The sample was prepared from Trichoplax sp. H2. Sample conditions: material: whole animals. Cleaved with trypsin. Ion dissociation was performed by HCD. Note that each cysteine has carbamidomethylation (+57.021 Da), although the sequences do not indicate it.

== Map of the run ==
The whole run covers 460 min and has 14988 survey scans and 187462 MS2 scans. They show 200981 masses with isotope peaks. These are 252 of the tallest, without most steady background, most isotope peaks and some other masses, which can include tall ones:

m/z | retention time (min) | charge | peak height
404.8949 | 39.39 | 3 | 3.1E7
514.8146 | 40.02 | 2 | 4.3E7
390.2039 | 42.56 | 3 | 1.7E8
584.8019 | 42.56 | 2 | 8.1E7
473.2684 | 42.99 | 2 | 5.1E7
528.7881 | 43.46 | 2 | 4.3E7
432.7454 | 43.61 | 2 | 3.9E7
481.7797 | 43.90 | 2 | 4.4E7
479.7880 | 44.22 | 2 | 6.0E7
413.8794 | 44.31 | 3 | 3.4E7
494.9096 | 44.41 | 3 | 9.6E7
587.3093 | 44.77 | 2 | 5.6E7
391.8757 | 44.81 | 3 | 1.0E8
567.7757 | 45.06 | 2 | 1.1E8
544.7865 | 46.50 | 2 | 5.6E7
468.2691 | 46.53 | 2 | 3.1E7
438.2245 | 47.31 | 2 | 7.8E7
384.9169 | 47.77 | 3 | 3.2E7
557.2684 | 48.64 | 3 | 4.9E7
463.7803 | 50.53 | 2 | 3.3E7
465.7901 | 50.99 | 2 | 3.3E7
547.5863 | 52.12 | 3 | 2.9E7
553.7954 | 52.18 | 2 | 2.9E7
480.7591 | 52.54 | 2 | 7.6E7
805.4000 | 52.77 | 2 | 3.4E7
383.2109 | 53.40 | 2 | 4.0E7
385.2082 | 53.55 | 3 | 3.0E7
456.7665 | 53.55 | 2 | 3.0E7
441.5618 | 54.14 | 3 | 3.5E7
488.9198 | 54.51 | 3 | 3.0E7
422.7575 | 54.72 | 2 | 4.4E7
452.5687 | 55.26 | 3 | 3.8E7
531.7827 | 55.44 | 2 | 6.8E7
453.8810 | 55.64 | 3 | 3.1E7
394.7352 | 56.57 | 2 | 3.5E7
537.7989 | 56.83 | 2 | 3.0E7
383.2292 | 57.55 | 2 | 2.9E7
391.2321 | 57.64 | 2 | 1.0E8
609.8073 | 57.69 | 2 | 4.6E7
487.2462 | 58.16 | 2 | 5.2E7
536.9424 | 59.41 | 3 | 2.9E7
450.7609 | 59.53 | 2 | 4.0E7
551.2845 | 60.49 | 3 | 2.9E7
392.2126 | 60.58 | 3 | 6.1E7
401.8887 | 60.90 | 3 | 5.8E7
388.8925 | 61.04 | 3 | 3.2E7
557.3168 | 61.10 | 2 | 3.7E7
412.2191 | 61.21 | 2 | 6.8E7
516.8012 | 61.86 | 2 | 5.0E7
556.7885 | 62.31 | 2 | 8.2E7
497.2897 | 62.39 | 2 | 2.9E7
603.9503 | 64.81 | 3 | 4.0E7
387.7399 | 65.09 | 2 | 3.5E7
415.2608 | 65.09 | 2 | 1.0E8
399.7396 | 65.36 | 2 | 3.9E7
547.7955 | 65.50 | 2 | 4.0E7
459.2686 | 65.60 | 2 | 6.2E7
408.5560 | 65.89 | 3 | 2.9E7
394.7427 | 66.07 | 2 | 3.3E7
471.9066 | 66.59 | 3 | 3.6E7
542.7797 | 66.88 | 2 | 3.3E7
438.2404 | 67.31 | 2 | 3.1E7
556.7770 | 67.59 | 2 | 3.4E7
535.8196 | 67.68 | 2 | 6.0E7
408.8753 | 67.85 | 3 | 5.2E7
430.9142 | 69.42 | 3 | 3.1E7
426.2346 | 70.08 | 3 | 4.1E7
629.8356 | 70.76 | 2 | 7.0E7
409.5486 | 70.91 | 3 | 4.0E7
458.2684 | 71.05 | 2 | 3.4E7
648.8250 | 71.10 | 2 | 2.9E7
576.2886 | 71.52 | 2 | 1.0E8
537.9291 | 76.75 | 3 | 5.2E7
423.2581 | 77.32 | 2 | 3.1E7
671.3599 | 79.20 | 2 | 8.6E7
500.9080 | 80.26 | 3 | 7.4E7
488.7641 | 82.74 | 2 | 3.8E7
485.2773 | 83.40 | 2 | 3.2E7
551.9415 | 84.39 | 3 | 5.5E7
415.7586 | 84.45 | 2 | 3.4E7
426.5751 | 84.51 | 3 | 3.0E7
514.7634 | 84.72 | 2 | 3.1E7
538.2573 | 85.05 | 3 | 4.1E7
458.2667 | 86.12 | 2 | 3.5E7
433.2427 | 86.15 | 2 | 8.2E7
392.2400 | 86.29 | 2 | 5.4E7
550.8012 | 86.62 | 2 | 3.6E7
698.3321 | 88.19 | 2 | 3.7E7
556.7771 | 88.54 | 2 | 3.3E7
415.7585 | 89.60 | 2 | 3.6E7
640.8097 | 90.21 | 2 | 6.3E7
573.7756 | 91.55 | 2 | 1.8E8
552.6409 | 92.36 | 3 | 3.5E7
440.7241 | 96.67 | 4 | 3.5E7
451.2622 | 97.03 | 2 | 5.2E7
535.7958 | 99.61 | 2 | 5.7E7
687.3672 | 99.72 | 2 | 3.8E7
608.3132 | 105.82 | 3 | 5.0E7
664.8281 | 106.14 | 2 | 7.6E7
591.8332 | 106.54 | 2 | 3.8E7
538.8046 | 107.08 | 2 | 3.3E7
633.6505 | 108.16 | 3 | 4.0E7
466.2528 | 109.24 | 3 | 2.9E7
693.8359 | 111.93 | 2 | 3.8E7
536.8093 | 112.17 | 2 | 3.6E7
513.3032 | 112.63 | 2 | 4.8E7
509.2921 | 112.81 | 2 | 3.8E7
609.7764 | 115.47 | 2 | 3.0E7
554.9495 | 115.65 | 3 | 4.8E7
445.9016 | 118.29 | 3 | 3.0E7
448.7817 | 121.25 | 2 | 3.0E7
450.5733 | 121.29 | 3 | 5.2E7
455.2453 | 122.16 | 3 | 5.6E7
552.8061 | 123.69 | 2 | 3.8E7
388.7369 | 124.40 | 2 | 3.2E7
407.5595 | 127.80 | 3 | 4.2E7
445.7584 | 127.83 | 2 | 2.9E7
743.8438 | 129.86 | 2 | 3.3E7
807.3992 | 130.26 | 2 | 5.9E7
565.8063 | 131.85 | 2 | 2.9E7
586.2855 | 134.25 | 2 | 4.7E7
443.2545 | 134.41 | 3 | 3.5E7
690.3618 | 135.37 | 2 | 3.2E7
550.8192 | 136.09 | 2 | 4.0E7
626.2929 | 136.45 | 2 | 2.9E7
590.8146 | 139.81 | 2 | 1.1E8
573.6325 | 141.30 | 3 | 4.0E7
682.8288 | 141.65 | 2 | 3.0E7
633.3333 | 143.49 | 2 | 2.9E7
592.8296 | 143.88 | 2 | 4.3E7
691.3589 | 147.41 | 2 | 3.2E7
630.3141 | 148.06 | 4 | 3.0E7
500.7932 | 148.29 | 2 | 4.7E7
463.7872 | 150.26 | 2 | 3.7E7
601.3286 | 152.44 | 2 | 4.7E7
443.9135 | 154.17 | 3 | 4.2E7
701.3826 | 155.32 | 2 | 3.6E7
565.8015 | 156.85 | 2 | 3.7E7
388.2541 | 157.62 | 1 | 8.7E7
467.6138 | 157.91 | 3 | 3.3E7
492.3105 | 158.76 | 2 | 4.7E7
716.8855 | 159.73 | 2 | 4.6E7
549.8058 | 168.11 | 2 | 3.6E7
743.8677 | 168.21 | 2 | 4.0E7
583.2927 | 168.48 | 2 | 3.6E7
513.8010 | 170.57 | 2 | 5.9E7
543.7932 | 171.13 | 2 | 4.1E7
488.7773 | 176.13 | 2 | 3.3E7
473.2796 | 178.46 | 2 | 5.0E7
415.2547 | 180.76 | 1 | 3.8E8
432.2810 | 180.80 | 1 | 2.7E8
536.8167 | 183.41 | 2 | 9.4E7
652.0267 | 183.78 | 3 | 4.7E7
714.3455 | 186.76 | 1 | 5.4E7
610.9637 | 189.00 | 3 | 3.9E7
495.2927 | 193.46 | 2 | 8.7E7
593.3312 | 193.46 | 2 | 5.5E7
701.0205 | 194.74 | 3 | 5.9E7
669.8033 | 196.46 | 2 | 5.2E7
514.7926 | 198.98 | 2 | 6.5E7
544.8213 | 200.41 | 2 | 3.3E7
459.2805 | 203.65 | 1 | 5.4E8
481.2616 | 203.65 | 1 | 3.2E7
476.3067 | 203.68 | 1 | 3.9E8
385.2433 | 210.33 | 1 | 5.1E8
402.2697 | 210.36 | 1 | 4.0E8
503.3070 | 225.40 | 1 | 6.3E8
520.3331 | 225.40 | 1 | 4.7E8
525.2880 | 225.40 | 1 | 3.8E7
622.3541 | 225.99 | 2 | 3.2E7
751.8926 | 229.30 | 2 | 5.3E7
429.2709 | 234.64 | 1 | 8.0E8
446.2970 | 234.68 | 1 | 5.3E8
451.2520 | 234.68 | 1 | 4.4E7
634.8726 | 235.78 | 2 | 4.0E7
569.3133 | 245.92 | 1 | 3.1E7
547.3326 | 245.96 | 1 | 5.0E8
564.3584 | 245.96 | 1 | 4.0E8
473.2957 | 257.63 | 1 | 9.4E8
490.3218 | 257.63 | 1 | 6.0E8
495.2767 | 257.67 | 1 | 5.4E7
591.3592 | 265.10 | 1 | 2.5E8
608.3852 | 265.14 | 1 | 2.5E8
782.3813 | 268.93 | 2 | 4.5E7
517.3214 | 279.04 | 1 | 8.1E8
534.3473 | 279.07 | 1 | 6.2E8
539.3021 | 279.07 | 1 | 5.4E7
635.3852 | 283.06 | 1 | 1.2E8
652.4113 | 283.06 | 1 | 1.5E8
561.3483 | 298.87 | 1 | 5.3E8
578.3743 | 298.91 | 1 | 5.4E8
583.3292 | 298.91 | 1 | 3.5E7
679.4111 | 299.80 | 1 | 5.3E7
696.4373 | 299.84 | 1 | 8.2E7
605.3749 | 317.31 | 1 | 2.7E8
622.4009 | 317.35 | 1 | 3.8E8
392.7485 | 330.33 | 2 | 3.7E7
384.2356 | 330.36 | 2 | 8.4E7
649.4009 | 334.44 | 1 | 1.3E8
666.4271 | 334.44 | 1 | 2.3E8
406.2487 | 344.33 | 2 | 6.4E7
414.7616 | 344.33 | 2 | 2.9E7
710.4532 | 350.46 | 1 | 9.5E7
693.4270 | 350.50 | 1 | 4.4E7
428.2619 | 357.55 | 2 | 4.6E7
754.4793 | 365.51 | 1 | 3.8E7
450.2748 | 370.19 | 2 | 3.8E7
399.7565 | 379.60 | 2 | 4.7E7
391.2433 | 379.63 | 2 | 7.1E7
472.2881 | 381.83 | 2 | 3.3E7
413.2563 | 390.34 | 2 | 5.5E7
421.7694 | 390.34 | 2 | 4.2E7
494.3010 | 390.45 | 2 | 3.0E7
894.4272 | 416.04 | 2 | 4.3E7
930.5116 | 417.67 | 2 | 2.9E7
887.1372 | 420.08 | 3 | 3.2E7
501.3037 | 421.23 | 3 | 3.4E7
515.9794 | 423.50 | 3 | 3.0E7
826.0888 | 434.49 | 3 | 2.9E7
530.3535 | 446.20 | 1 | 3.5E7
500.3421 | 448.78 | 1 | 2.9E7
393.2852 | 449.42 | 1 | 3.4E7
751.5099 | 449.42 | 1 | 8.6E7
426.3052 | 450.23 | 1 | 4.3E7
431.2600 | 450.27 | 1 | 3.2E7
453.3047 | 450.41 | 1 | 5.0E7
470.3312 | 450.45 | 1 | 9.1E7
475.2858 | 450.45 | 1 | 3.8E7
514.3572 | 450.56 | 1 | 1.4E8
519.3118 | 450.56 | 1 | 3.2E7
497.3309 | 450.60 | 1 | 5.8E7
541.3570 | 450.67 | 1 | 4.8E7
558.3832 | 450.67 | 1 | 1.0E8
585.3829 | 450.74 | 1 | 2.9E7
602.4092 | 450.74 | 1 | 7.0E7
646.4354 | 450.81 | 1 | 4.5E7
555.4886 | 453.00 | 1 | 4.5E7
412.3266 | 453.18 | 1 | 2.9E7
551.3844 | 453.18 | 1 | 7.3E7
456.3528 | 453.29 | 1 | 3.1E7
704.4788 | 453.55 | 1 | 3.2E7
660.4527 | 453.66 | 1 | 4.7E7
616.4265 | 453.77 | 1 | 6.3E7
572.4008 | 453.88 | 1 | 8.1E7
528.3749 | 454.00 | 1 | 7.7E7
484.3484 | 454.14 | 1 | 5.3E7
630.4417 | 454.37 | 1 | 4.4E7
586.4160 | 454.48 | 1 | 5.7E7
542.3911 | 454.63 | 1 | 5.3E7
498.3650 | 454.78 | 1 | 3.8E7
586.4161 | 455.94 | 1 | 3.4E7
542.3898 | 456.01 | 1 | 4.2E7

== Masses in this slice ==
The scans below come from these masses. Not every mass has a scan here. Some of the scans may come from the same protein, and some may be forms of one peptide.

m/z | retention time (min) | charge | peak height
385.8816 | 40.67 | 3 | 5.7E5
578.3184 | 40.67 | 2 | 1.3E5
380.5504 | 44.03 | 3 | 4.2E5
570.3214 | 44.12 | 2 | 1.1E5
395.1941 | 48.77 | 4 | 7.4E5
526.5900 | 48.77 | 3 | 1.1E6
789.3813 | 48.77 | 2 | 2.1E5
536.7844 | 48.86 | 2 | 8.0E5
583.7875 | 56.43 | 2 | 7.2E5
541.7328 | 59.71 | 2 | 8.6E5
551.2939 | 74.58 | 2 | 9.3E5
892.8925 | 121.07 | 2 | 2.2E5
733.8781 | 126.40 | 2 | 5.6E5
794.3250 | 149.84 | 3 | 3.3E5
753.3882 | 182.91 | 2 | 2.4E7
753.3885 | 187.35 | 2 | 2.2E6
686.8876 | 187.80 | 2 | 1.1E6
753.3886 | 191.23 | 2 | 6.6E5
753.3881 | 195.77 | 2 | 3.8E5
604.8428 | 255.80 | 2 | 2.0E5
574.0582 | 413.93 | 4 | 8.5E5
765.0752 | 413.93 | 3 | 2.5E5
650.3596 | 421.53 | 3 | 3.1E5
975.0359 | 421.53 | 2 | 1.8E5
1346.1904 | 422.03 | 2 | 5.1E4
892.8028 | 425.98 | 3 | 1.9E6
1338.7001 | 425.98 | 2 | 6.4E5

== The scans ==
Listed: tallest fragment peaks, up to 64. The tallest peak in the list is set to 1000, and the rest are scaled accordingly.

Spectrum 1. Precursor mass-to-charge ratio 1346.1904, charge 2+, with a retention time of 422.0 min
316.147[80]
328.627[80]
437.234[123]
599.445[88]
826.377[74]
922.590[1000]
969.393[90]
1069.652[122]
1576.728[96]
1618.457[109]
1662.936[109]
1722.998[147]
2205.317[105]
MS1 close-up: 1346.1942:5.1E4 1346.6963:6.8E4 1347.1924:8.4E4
Peptide call: LSDLM[Oxidation]DYDPSQDIIFPPELLLLK
Estimated probability: 60%
Source protein: xanthine dehydrogenase (TRIADDRAFT_26606, B3S0Q9, Trichoplax adhaerens), if the peptide is right
Peak labels:
316.147,b3
437.234,int. PPEL
599.445,y5
922.590,y8
969.393,b8
1069.652,y9
1722.998,y15

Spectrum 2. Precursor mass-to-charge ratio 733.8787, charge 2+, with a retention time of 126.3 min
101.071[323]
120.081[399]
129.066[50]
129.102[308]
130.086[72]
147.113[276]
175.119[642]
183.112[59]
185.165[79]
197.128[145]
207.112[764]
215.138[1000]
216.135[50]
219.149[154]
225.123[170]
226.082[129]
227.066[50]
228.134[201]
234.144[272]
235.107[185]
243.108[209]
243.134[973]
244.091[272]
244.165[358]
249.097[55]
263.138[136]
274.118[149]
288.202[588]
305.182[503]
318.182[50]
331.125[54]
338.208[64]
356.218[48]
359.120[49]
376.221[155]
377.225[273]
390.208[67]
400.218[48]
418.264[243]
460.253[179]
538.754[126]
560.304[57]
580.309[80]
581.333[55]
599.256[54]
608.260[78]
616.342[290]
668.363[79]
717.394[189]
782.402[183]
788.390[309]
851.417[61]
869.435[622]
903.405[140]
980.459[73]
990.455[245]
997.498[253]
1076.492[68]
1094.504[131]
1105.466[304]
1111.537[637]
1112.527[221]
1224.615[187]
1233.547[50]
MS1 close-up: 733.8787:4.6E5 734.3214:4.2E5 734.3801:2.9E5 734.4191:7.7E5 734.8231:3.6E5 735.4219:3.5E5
Peptide call: ELINQSNSYIASK
Estimated probability: 99%
Source protein: Cysteine--tRNA ligase, cytoplasmic (TRIADDRAFT_51757, B3RKT4, Trichoplax adhaerens)
Peak labels:
101.071,imm. Q
129.102,y1-H2O
130.086,y1-NH3
147.113,y1
215.138,a2
216.135,y2-H2O
225.123,b2-H2O
228.134,int. IN
234.144,y2
243.108,int. NQ
243.134,b2
305.182,y3
338.208,b3-H2O
356.218,b3
418.264,y4
580.309,b5-H2O
581.333,y5
668.363,y6
782.402,y7
851.417,y8-H2O
869.435,y8
980.459,y9-NH3
997.498,y9
1094.504,y10-NH3
1111.537,y10
1224.615,y11

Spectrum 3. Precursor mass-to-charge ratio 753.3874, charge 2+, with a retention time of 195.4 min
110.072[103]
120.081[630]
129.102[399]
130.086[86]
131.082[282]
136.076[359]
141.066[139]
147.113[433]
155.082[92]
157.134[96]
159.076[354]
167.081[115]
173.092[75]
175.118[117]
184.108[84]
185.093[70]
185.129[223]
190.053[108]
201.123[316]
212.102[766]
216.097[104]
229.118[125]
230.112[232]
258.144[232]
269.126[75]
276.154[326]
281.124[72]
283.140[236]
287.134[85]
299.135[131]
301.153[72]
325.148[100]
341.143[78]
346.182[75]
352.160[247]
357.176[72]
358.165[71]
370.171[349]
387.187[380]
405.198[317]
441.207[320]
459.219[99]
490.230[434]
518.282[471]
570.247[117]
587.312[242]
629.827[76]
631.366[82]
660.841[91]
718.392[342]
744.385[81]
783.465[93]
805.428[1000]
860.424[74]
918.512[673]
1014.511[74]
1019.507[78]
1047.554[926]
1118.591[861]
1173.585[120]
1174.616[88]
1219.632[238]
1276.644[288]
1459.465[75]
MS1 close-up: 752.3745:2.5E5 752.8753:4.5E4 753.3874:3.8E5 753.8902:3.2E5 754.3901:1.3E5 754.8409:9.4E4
Peptide call: EKENRLM[Oxidation]AIEEK
Estimated probability: 55%
Source protein: Cysteine--tRNA ligase, cytoplasmic (TRIADDRAFT_51757, B3RKT4, Trichoplax adhaerens), if the peptide is right
Peak labels:
129.102,y1-H2O
130.086,y1-NH3
147.113,y1
258.144,b2
276.154,y2
387.187,b3
405.198,y3
518.282,y4
744.385,p-H2O++

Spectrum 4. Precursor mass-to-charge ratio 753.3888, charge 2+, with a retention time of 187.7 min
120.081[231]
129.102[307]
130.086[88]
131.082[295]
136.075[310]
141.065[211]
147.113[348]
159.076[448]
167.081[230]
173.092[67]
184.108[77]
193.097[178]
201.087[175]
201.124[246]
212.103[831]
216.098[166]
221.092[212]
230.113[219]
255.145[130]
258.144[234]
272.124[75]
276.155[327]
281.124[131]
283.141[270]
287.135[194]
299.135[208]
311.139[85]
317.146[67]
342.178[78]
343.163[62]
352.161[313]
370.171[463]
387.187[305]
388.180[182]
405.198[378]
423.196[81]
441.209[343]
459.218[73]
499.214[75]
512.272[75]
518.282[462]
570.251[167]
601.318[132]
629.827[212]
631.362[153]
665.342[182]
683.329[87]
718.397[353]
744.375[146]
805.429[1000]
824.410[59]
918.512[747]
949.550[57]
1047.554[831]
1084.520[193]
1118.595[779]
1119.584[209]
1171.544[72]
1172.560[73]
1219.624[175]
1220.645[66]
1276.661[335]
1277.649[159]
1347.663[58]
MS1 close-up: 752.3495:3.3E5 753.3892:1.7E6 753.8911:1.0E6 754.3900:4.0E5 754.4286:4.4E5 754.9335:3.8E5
Peptide call: EKENRLM[Oxidation]AIEEK
Estimated probability: 55%
Source protein: Cysteine--tRNA ligase, cytoplasmic (TRIADDRAFT_51757, B3RKT4, Trichoplax adhaerens), if the peptide is right
Peak labels:
129.102,y1-H2O
130.086,y1-NH3
147.113,y1
258.144,b2
276.155,y2
387.187,b3
405.198,y3
518.282,y4
744.375,p-H2O++
1119.584,y9

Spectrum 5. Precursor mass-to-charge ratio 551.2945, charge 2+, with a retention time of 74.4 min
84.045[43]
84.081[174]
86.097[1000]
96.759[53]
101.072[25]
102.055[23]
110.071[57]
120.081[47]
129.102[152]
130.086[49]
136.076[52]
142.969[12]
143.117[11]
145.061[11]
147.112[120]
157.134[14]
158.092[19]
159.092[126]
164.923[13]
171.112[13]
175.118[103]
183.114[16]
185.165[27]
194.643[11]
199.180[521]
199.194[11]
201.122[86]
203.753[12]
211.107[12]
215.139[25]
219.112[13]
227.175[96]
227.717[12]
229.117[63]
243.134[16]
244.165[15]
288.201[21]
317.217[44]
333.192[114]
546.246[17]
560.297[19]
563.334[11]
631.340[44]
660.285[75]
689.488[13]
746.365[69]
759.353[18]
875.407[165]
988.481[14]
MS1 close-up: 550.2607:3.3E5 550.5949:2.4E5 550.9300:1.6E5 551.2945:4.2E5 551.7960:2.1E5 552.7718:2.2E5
Peptide call: IIEDANEAVK
Estimated probability: 99%
Source protein: Cysteine--tRNA ligase, cytoplasmic (TRIADDRAFT_51757, B3RKT4, Trichoplax adhaerens)
Peak labels:
84.045,imm. E-H2O
84.081,imm. K-NH3
86.097,imm. L/I
102.055,imm. E
129.102,y1-H2O
130.086,y1-NH3
143.117,int. AV-CO
147.112,y1
171.112,int. AV
199.180,a2
215.139,int. IE-CO
227.175,b2
243.134,int. IE
317.217,y3
560.297,y5
631.340,y6
746.365,y7
875.407,y8

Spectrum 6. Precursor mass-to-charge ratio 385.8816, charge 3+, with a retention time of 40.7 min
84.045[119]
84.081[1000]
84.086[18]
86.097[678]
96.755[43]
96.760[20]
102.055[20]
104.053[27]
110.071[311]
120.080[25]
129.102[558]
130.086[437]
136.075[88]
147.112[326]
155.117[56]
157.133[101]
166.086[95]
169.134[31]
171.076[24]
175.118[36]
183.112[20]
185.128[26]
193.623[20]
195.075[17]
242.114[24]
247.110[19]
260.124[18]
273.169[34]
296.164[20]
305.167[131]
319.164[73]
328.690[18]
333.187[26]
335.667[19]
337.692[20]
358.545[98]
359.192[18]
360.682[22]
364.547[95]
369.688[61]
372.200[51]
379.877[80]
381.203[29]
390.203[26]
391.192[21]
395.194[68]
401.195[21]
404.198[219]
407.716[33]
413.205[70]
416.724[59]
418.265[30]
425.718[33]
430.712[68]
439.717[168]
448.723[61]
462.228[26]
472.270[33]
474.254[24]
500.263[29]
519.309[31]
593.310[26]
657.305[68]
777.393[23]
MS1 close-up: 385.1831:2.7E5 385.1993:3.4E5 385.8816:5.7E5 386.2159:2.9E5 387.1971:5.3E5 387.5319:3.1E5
Peptide call: RPM[Oxidation]VHTSALK
Estimated probability: 99%
Source protein: xanthine dehydrogenase (TRIADDRAFT_26606, B3S0Q9, Trichoplax adhaerens)
Peak labels:
84.081,imm. K-NH3
86.097,imm. L/I
104.053,imm. M
110.071,imm. H
129.102,y1-H2O
130.086,y1-NH3
147.112,y1
157.133,int. AL-CO
185.128,int. AL
242.114,int. TSA-H2O
247.110,int. M[Oxidation]V
260.124,int. TSA
319.164,b5++
328.690,y6++
360.682,b6-H2O++
364.547,p-CH4SO+++
369.688,b6++
379.877,p-H2O+++
401.195,b3
404.198,b7-H2O++
413.205,b7++
418.265,y4
439.717,b8-H2O++
448.723,b8++
472.270,a4
500.263,b4
519.309,y5

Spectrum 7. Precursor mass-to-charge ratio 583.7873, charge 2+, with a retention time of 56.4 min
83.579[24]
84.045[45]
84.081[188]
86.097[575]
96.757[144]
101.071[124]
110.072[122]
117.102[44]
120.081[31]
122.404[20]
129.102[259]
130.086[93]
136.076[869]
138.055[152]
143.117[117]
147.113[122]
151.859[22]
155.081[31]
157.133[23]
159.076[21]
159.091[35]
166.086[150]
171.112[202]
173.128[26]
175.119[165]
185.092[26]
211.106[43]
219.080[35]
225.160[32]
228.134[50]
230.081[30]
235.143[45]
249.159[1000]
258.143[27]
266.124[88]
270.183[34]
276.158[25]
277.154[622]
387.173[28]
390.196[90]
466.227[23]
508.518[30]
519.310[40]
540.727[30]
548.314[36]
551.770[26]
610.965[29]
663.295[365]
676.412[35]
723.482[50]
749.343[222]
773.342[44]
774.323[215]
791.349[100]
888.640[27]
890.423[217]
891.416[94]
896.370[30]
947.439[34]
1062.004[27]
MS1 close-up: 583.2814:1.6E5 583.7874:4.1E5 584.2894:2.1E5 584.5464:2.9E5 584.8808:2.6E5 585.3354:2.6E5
Peptide call: LYVQSADNEK
Estimated probability: 99%
Source protein: xanthine dehydrogenase (TRIADDRAFT_26606, B3S0Q9, Trichoplax adhaerens)
Peak labels:
84.045,imm. E-H2O
84.081,imm. K-NH3
86.097,imm. L/I
101.071,imm. Q
129.102,y1-H2O
130.086,y1-NH3
136.076,imm. Y
147.113,y1
159.076,int. SA
228.134,int. VQ
249.159,a2
258.143,y2-H2O
276.158,y2
277.154,b2
387.173,y7-H2O++
390.196,y3
663.295,y6
773.342,y7-H2O
774.323,y7-NH3
791.349,y7
890.423,y8
891.416,b8

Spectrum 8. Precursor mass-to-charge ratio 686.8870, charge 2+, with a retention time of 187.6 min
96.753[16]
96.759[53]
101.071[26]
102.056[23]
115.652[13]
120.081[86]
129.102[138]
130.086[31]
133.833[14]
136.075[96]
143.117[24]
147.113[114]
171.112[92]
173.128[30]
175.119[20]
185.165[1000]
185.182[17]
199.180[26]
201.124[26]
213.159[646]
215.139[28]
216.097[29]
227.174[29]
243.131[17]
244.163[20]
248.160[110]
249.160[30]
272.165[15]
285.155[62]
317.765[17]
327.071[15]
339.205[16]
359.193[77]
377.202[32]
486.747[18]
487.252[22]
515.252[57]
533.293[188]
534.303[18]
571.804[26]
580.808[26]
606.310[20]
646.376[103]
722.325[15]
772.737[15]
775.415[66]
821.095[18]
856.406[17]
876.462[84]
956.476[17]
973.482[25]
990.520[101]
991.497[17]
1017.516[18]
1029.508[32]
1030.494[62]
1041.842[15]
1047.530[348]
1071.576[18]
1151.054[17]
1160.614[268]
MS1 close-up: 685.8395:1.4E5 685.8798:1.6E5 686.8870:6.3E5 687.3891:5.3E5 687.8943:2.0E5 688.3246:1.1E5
Peptide call: LVIGNTEIGVETK
Estimated probability: 99%
Source protein: xanthine dehydrogenase (TRIADDRAFT_26606, B3S0Q9, Trichoplax adhaerens)
Peak labels:
102.056,imm. E
129.102,y1-H2O
130.086,y1-NH3
143.117,int. IG-CO
147.113,y1
171.112,int. IG
185.165,a2
213.159,b2
215.139,int. EI-CO
216.097,int. NT
243.131,int. EI
248.160,y2
285.155,int. IGN
359.193,y3-H2O
377.202,y3
486.747,y9-H2O++
487.252,y9-H2O++ isotope
533.293,y5
571.804,y11-H2O++
580.808,y11++
646.376,y6
775.415,y7
876.462,y8
973.482,y9-NH3
1030.494,y10-NH3
1047.530,y10
1160.614,y11

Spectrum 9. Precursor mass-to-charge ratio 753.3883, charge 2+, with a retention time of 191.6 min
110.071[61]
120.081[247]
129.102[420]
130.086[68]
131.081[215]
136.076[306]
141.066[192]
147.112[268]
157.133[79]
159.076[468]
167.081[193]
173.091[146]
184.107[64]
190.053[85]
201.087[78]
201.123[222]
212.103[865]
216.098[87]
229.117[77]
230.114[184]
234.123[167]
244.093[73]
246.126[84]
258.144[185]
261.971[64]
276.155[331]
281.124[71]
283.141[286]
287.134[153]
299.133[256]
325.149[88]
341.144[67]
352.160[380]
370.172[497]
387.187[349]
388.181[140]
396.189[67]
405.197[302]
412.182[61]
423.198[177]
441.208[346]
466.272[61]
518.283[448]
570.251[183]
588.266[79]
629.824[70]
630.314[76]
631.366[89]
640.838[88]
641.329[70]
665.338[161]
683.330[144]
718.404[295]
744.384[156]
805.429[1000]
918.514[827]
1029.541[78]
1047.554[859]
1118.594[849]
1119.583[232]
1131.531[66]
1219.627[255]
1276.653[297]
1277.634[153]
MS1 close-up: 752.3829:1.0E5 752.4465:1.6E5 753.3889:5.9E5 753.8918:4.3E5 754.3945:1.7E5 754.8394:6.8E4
Peptide call: EKENRLM[Oxidation]AIEEK
Estimated probability: 60%
Source protein: Cysteine--tRNA ligase, cytoplasmic (TRIADDRAFT_51757, B3RKT4, Trichoplax adhaerens), if the peptide is right
Peak labels:
129.102,y1-H2O
130.086,y1-NH3
147.112,y1
258.144,b2
276.155,y2
387.187,b3
405.197,y3
518.283,y4
744.384,p-H2O++
1119.583,y9

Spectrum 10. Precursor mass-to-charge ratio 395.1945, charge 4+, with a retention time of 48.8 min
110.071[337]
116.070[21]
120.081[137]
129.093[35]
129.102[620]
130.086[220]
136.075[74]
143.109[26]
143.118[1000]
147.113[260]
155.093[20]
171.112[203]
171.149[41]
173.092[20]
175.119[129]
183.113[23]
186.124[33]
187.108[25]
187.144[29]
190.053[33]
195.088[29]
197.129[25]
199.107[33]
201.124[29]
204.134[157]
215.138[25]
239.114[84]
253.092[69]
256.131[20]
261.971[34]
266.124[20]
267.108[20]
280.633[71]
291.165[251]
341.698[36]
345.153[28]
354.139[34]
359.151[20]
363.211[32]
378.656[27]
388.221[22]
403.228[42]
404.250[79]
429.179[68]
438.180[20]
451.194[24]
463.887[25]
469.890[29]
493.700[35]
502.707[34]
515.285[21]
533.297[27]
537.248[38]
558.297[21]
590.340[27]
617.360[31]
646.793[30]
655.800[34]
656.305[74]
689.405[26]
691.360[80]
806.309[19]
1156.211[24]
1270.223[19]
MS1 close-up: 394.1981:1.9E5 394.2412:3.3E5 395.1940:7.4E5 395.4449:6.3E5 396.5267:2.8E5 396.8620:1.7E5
Peptide call: GIPTHN[Deamidated]HEGTELSGK
Estimated probability: 90%
Source protein: Cysteine--tRNA ligase, cytoplasmic (TRIADDRAFT_51757, B3RKT4, Trichoplax adhaerens)
Peak labels:
110.071,imm. H
129.102,y1-H2O
130.086,y1-NH3
143.118,a2
147.113,y1
171.112,b2
183.113,int. LS-H2O
186.124,y2-H2O
187.108,y2-NH3
199.107,int. PT
201.124,int. LS
204.134,y2
239.114,int. TH
253.092,int. HN[Deamidated]
267.108,int. HE
291.165,y3
354.139,int. THN[Deamidated]
404.250,y4
451.194,int. PTHN[Deamidated]
469.890,y13+++
515.285,y5-H2O
533.297,y5
646.793,y12-H2O++
655.800,y12++
691.360,y7

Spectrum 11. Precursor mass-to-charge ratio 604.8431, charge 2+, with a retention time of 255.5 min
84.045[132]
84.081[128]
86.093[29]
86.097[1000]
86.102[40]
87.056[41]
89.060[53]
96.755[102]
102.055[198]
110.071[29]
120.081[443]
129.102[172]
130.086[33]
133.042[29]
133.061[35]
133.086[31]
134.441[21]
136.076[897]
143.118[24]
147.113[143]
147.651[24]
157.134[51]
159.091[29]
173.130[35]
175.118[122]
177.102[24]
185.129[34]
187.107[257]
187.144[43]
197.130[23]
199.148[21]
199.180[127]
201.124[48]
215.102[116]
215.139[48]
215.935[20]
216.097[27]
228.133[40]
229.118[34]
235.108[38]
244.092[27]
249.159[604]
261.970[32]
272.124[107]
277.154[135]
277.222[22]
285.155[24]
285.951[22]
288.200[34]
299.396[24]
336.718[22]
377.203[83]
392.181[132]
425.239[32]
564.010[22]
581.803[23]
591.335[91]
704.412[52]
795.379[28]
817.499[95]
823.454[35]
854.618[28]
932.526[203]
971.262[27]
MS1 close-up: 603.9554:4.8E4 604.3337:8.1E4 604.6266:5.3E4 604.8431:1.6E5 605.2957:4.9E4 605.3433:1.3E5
Peptide call: YLDLLTITEK
Estimated probability: 99%
Source protein: Cysteine--tRNA ligase, cytoplasmic (TRIADDRAFT_51757, B3RKT4, Trichoplax adhaerens)
Peak labels:
84.045,imm. E-H2O
84.081,imm. K-NH3
86.097,imm. L/I
102.055,imm. E
129.102,y1-H2O
130.086,y1-NH3
136.076,imm. Y
147.113,y1
187.144,int. LT-CO
197.130,int. LT-H2O
201.124,int. LD-CO
215.139,int. LT
229.118,int. LD
249.159,a2
277.154,b2
377.203,y3
392.181,b3
591.335,y5
704.412,y6
817.499,y7
932.526,y8

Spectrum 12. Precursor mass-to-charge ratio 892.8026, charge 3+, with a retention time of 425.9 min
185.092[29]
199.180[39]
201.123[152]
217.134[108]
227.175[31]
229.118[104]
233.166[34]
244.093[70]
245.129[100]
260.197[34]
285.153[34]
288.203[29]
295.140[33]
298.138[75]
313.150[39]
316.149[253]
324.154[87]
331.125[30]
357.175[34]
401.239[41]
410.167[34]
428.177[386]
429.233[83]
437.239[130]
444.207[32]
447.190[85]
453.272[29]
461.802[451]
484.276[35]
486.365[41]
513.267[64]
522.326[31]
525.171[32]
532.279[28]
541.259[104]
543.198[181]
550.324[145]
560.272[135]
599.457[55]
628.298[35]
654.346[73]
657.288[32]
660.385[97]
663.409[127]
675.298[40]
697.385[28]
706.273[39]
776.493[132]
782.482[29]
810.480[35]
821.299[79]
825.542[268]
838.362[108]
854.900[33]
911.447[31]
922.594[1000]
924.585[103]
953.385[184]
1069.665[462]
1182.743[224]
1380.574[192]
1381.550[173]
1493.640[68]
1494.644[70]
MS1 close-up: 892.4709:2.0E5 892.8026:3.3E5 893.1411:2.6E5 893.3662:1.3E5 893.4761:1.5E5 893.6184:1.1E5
Peptide call: LSDLMDYDPSQDIIFPPELLLLK via the M+1 peak
Estimated probability: 99%
Source protein: xanthine dehydrogenase (TRIADDRAFT_26606, B3S0Q9, Trichoplax adhaerens)
Peak labels:
185.092,int. PS
199.180,int. II-CO
201.123,b2
217.134,int. FP-CO
227.175,int. II
229.118,int. DL
244.093,int. QD
245.129,int. FP
260.197,y2
295.140,int. PSQ-H2O
298.138,b3-H2O
313.150,int. PSQ
316.149,b3
324.154,int. PPE
331.125,int. SQD
357.175,int. QDI
401.239,a4
428.177,int. DPSQ
429.233,b4
437.239,int. PPEL
444.207,int. SQDI
447.190,int. SDLM
453.272,int. PELL
461.802,y8++
486.365,y4
532.279,a5
541.259,int. PSQDI
550.324,int. PPELL
560.272,b5
654.346,int. PSQDII
657.288,b6-H2O
663.409,int. PPELLL
675.298,b6
825.542,y7
838.362,b7
922.594,y8
953.385,b8
1069.665,y9
1182.743,y10
1380.574,b12
1493.640,b13
1494.644,b13 isotope

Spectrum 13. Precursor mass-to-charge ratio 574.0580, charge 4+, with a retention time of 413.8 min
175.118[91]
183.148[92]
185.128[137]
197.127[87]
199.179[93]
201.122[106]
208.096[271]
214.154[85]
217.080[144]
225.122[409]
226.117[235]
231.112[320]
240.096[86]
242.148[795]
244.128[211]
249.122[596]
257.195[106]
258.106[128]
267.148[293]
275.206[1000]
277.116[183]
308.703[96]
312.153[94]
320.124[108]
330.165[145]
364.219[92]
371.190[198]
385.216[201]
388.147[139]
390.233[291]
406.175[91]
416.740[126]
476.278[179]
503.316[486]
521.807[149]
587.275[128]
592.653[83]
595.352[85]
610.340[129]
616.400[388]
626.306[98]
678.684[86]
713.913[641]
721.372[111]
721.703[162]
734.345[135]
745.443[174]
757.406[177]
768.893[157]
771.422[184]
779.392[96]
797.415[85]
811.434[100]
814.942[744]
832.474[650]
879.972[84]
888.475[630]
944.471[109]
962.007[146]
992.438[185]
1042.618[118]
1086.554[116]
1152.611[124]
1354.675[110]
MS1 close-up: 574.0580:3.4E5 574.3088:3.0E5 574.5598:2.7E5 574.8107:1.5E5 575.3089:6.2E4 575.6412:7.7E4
Peptide call: LQEFFSDIRDPLSELLDKK
Estimated probability: 99%
Source protein: Cysteine--tRNA ligase, cytoplasmic (TRIADDRAFT_51757, B3RKT4, Trichoplax adhaerens)
Peak labels:
201.122,int. LS
214.154,a2
217.080,int. SE
225.122,b2-NH3
240.096,int. QE-H2O
242.148,b2
244.128,int. DK
249.122,int. EF-CO
257.195,y2-H2O
258.106,int. QE
275.206,y2
277.116,int. EF
308.703,y5++
312.153,int. LSE-H2O
330.165,int. LSE
364.219,y6-H2O++
371.190,b3
385.216,int. DIR
390.233,y3
416.740,y7++
476.278,y12+++
503.316,y4
521.807,y9++
592.653,y15+++
616.400,y5
626.306,b10++
713.913,y12++
734.345,b6-H2O
745.443,y6
771.422,y13++
814.942,y14++
832.474,y7
888.475,y15++
962.007,y16++
1042.618,y9

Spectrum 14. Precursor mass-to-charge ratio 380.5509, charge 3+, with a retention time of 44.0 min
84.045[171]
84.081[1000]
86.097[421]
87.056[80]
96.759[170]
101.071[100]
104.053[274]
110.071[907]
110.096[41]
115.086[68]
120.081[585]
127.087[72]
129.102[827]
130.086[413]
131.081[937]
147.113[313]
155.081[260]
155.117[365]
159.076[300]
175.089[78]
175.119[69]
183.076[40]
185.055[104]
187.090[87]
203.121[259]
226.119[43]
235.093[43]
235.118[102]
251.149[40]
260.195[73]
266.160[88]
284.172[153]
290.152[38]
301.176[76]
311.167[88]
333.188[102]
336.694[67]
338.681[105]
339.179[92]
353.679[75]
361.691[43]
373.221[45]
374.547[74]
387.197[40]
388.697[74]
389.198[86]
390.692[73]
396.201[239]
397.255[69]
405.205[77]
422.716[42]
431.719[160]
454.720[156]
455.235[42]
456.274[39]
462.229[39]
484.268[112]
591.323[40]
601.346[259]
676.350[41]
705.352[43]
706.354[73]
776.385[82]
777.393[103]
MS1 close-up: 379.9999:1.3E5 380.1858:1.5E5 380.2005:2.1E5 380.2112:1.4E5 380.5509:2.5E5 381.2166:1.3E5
Relative to scan 6, the neutral mass is about 15.99 Da lighter. The peaks in common include scan 6's y1. Shifted by that mass, divided by the ion's charge: scan 6's b4 to 484.268, b5++ to 311.167, b6++ to 361.691, b7++ to 405.205.
Peptide call: RPMVHTSALK
Estimated probability: 99%
Source protein: xanthine dehydrogenase (TRIADDRAFT_26606, B3S0Q9, Trichoplax adhaerens)
Peak labels:
84.081,imm. K-NH3
86.097,imm. L/I
104.053,imm. M
110.071,imm. H
129.102,y1-H2O
130.086,y1-NH3
147.113,y1
260.195,y2
311.167,b5++
361.691,b6++
374.547,p-H2O+++
396.201,b7-H2O++
405.205,b7++
431.719,b8-H2O++
456.274,a4
484.268,b4
705.352,b6-NH3

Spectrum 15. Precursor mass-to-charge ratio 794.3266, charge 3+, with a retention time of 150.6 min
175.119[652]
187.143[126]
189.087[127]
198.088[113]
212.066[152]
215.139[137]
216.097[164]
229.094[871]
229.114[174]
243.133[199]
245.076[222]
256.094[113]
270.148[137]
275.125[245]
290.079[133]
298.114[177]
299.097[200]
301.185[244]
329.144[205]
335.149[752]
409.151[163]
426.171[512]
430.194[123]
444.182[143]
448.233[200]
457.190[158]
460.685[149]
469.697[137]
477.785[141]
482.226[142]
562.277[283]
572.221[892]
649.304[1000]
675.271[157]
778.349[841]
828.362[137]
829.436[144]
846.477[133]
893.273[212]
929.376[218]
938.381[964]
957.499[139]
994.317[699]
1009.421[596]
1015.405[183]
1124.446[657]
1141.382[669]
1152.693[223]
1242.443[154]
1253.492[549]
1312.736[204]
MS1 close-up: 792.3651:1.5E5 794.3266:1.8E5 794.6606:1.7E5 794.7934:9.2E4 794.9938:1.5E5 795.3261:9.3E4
Peptide call: NNSQPTEEDIEDACESNLCR
Estimated probability: 99%
Source protein: xanthine dehydrogenase (TRIADDRAFT_26606, B3S0Q9, Trichoplax adhaerens)
Peak labels:
175.119,y1
198.088,int. SQ-H2O
212.066,b2-NH3
215.139,int. IE-CO
216.097,int. SQ
229.094,b2
243.133,int. IE
245.076,int. ED
290.079,int. CE
298.114,b3-H2O
299.097,b3-NH3
335.149,y2
426.171,b4-H2O
444.182,b4
448.233,y3
457.190,int. PTEE
460.685,y7-H2O++
469.697,y7++
562.277,y4
572.221,int. PTEED
649.304,y5
675.271,y11-NH3++
778.349,y6
938.381,y7
1009.421,y8
1015.405,b9
1124.446,y9
1253.492,y10

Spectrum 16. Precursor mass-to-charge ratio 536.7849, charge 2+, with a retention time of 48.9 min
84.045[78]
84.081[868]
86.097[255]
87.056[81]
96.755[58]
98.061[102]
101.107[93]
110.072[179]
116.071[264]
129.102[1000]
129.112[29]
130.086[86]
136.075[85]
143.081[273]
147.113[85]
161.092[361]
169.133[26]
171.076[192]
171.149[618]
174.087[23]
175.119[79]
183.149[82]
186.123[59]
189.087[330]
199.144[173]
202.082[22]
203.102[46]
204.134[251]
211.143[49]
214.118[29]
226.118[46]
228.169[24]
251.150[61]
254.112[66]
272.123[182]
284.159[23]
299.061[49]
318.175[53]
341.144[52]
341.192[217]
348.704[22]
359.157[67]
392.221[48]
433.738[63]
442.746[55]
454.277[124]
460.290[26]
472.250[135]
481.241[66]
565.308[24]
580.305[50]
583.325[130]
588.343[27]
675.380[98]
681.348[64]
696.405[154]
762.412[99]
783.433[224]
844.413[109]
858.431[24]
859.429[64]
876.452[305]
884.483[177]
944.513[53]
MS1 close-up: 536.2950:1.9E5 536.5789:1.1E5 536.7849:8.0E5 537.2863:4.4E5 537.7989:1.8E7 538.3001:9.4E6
Peptide call: STTSLEIHGK
Estimated probability: 99%
Source protein: xanthine dehydrogenase (TRIADDRAFT_26606, B3S0Q9, Trichoplax adhaerens)
Peak labels:
84.045,imm. E-H2O
84.081,imm. K-NH3
86.097,imm. L/I
101.107,imm. K
110.072,imm. H
129.102,y1-H2O
130.086,y1-NH3
147.113,y1
161.092,a2
171.076,b2-H2O
186.123,y2-H2O
189.087,b2
204.134,y2
272.123,b3-H2O
341.192,y3
348.704,y6++
359.157,b4-H2O
392.221,y7++
433.738,y8-H2O++
442.746,y8++
454.277,y4
565.308,y5-H2O
583.325,y5
696.405,y6
783.433,y7
884.483,y8
Likely interfering peptide: KVYTVYNGK/2 at m/z 536.30, with b2 228.169, y3 318.175, y4 481.241, y5 580.305, y7 844.413

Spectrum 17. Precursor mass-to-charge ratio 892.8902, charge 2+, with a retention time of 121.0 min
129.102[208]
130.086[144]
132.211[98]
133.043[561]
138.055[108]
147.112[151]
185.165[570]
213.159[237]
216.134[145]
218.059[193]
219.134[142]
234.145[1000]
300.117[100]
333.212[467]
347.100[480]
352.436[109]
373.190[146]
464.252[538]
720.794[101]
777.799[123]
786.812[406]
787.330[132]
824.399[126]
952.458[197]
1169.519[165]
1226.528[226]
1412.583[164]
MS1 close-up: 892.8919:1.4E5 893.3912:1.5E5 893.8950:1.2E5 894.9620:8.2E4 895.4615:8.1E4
Peptide call: LVCGEGGCGACTVMVSK
Estimated probability: 99%
Source protein: xanthine dehydrogenase (TRIADDRAFT_26606, B3S0Q9, Trichoplax adhaerens)
Peak labels:
129.102,y1-H2O
130.086,y1-NH3
133.043,imm. C(cam)
147.112,y1
185.165,a2
213.159,b2
216.134,y2-H2O
218.059,int. CG
234.145,y2
333.212,y3
347.100,int. CGE
373.190,b3
464.252,y4
786.812,y15++
824.399,y7
952.458,y9
1169.519,y11
1226.528,y12
1412.583,y14

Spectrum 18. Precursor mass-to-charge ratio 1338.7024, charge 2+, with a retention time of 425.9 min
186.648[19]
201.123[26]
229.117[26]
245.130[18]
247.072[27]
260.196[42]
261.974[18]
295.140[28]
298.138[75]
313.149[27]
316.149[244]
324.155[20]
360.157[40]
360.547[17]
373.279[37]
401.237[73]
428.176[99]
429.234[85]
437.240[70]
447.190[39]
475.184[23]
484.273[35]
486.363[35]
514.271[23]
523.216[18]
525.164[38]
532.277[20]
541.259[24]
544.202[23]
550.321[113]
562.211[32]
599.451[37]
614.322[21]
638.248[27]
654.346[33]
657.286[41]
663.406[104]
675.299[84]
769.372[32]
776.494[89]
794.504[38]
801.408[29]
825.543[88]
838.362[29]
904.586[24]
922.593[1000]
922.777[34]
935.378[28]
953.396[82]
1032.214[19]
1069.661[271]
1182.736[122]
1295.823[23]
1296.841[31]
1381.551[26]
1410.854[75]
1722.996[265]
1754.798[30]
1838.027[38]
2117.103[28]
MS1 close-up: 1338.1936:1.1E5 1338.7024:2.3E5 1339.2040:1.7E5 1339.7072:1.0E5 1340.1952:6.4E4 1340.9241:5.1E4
Peptide call: LSDLMDYDPSQDIIFPPELLLLK via the M+1 peak
Estimated probability: 99%
Source protein: xanthine dehydrogenase (TRIADDRAFT_26606, B3S0Q9, Trichoplax adhaerens)
Peak labels:
201.123,b2
229.117,int. DL
245.130,int. LM
247.072,int. MD
260.196,y2
295.140,int. PSQ-H2O
298.138,b3-H2O
313.149,int. PSQ
316.149,b3
324.155,int. PPE
360.157,int. DLM
373.279,y3
401.237,a4
428.176,int. DPSQ
429.234,b4
437.240,int. PPEL
447.190,int. SDLM
475.184,int. DLMD
486.363,y4
523.216,int. LMDY
525.164,int. MDYD
541.259,int. PSQDI
550.321,int. PPELL
599.451,y5
654.346,int. PSQDII
657.286,b6-H2O
663.406,int. PPELLL
675.299,b6
825.543,y7
838.362,b7
904.586,y8-H2O
922.593,y8
935.378,b8-H2O
953.396,b8
1069.661,y9
1182.736,y10
1295.823,y11
1410.854,y12
1722.996,y15
1838.027,y16

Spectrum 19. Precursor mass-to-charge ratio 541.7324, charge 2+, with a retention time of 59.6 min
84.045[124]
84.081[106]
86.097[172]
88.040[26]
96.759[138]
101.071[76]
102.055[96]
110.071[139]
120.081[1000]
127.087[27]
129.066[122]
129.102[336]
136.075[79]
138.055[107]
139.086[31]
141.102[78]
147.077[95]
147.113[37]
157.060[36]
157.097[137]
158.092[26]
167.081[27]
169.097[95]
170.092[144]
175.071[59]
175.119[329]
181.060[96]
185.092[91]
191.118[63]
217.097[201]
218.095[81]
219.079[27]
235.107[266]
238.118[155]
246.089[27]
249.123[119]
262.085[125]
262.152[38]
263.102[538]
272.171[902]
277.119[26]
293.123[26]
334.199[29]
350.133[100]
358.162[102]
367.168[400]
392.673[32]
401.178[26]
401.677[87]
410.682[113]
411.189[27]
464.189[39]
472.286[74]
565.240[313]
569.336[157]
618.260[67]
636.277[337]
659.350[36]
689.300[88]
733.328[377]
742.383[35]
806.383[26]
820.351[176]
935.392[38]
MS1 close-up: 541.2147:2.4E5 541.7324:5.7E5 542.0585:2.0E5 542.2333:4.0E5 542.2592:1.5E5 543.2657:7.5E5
Peptide call: FDSPATCER
Estimated probability: 99%
Source protein: xanthine dehydrogenase (TRIADDRAFT_26606, B3S0Q9, Trichoplax adhaerens)
Peak labels:
84.045,imm. E-H2O
88.040,imm. D
102.055,imm. E
120.081,imm. F
141.102,int. PA-CO
157.097,int. SP-CO
158.092,y1-NH3
167.081,int. SP-H2O
169.097,int. PA
175.119,y1
185.092,int. SP
235.107,a2
262.085,int. TC
263.102,b2
350.133,b3
358.162,y6-H2O++
367.168,y6++
401.677,y7-H2O++
410.682,y7++
464.189,y3
565.240,y4
618.260,y5-H2O
636.277,y5
733.328,y6
820.351,y7
935.392,y8

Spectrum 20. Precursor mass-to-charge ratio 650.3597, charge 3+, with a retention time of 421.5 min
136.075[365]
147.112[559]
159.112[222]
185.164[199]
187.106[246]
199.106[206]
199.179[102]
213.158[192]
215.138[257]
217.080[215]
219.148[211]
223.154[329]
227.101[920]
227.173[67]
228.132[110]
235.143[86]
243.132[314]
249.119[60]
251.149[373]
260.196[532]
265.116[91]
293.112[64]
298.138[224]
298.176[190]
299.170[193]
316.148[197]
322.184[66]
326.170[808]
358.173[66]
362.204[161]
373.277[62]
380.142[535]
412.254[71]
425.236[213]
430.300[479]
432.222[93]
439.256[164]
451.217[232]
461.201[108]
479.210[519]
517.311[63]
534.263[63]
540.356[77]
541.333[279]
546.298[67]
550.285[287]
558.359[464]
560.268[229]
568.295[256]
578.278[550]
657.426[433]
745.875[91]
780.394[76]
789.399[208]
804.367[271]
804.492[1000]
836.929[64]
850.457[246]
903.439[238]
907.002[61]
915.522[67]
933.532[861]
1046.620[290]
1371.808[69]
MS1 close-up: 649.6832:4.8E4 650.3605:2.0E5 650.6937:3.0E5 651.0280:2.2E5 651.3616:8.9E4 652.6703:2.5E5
Peptide call: VSEYVPEVIEFVQGIIK
Estimated probability: 99%
Source protein: Cysteine--tRNA ligase, cytoplasmic (TRIADDRAFT_51757, B3RKT4, Trichoplax adhaerens)
Peak labels:
136.075,imm. Y
147.112,y1
159.112,a2
185.164,int. VI-CO
187.106,b2
199.106,int. PE-CO
199.179,int. II-CO
213.158,int. VI
215.138,int. IE-CO
217.080,int. SE
227.101,int. PE
227.173,int. II
228.132,int. VQ
243.132,int. IE
260.196,y2
265.116,int. EY-CO
293.112,int. EY
298.138,b3-H2O
299.170,int. QGI
316.148,b3
326.170,int. VPE
373.277,y3
380.142,int. SEY
412.254,int. QGII
425.236,int. VPEV
430.300,y4
432.222,int. FVQG
439.256,int. PEVI
451.217,a4
461.201,b4-H2O
479.210,b4
541.333,y5-NH3
550.285,a5
558.359,y5
560.268,b5-H2O
568.295,int. PEVIE
578.278,b5
657.426,y6
804.367,b7
804.492,y7
903.439,b8
915.522,y8-H2O
933.532,y8
1046.620,y9

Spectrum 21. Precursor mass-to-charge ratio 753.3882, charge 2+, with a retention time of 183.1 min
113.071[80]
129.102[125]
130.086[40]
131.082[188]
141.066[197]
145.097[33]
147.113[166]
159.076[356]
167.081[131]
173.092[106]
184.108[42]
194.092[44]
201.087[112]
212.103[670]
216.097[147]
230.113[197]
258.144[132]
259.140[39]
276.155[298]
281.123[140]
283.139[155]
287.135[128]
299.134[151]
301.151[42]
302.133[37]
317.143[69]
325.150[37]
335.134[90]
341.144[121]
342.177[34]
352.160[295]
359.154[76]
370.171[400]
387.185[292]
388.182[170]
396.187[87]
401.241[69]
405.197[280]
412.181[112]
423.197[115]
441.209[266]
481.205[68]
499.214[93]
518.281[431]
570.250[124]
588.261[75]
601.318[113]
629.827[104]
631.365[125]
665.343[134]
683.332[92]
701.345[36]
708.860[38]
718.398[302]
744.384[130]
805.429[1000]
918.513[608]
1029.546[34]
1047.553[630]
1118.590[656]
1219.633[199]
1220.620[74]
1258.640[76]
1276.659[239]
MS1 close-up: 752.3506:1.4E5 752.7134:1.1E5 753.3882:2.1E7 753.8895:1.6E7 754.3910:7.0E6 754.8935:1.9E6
Peptide call: EKENRLM[Oxidation]AIEEK
Estimated probability: 35%
Source protein: Cysteine--tRNA ligase, cytoplasmic (TRIADDRAFT_51757, B3RKT4, Trichoplax adhaerens), if the peptide is right
Peak labels:
129.102,y1-H2O
130.086,y1-NH3
147.113,y1
258.144,b2
276.155,y2
387.185,b3
405.197,y3
518.281,y4
744.384,p-H2O++

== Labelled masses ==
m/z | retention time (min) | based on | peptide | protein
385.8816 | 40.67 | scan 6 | RPM[Oxidation]VHTSALK | xanthine dehydrogenase (B3S0Q9)
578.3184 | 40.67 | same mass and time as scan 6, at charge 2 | RPM[Oxidation]VHTSALK | xanthine dehydrogenase (B3S0Q9)
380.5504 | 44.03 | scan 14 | RPMVHTSALK | xanthine dehydrogenase (B3S0Q9)
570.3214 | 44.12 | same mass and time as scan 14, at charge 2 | RPMVHTSALK | xanthine dehydrogenase (B3S0Q9)
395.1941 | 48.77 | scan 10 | GIPTHN[Deamidated]HEGTELSGK | Cysteine--tRNA ligase, cytoplasmic (B3RKT4)
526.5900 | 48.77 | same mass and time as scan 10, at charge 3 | GIPTHN[Deamidated]HEGTELSGK | Cysteine--tRNA ligase, cytoplasmic (B3RKT4)
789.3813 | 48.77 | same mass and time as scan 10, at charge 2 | GIPTHN[Deamidated]HEGTELSGK | Cysteine--tRNA ligase, cytoplasmic (B3RKT4)
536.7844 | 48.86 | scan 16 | STTSLEIHGK | xanthine dehydrogenase (B3S0Q9)
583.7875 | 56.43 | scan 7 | LYVQSADNEK | xanthine dehydrogenase (B3S0Q9)
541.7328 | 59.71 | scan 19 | FDSPATCER | xanthine dehydrogenase (B3S0Q9)
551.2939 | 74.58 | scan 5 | IIEDANEAVK | Cysteine--tRNA ligase, cytoplasmic (B3RKT4)
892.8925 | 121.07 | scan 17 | LVCGEGGCGACTVMVSK | xanthine dehydrogenase (B3S0Q9)
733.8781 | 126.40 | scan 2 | ELINQSNSYIASK | Cysteine--tRNA ligase, cytoplasmic (B3RKT4)
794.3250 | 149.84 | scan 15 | NNSQPTEEDIEDACESNLCR | xanthine dehydrogenase (B3S0Q9)
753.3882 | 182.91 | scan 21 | EKENRLM[Oxidation]AIEEK (only a guess) | Cysteine--tRNA ligase, cytoplasmic (B3RKT4), if the peptide is right
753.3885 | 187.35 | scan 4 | EKENRLM[Oxidation]AIEEK (uncertain) | Cysteine--tRNA ligase, cytoplasmic (B3RKT4), if the peptide is right
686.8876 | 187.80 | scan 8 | LVIGNTEIGVETK | xanthine dehydrogenase (B3S0Q9)
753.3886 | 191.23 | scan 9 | EKENRLM[Oxidation]AIEEK (uncertain) | Cysteine--tRNA ligase, cytoplasmic (B3RKT4), if the peptide is right
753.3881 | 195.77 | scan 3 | EKENRLM[Oxidation]AIEEK (uncertain) | Cysteine--tRNA ligase, cytoplasmic (B3RKT4), if the peptide is right
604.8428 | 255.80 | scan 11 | YLDLLTITEK | Cysteine--tRNA ligase, cytoplasmic (B3RKT4)
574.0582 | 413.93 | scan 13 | LQEFFSDIRDPLSELLDKK | Cysteine--tRNA ligase, cytoplasmic (B3RKT4)
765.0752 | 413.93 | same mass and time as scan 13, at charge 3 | LQEFFSDIRDPLSELLDKK | Cysteine--tRNA ligase, cytoplasmic (B3RKT4)
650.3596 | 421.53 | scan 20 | VSEYVPEVIEFVQGIIK | Cysteine--tRNA ligase, cytoplasmic (B3RKT4)
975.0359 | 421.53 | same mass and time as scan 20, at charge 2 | VSEYVPEVIEFVQGIIK | Cysteine--tRNA ligase, cytoplasmic (B3RKT4)
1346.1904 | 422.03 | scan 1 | LSDLM[Oxidation]DYDPSQDIIFPPELLLLK (uncertain) | xanthine dehydrogenase (B3S0Q9), if the peptide is right
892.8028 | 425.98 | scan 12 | LSDLMDYDPSQDIIFPPELLLLK via the M+1 peak | xanthine dehydrogenase (B3S0Q9)
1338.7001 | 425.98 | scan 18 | LSDLMDYDPSQDIIFPPELLLLK via the M+1 peak | xanthine dehydrogenase (B3S0Q9)

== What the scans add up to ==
- Scans 2, 5, 10, 11, 13 and 20: 6 peptides of Cysteine--tRNA ligase, cytoplasmic (TRIADDRAFT_51757, B3RKT4, Trichoplax adhaerens). These scans cover residues 103-112, 123-132, 239-257, 267-283, 536-548 and 723-737 of its 764 residues. Scans 3, 4, 9 and 21 may belong here too.
- Scans 6, 7, 8, 12, 14, 15, 16, 17, 18 and 19: 8 peptides of xanthine dehydrogenase (TRIADDRAFT_26606, B3S0Q9, Trichoplax adhaerens). These scans cover residues 23-39, 112-131, 157-179, 182-191, 216-228, 331-340, 539-548 and 1259-1267 of its 1308 residues. Scan 1 may belong here too.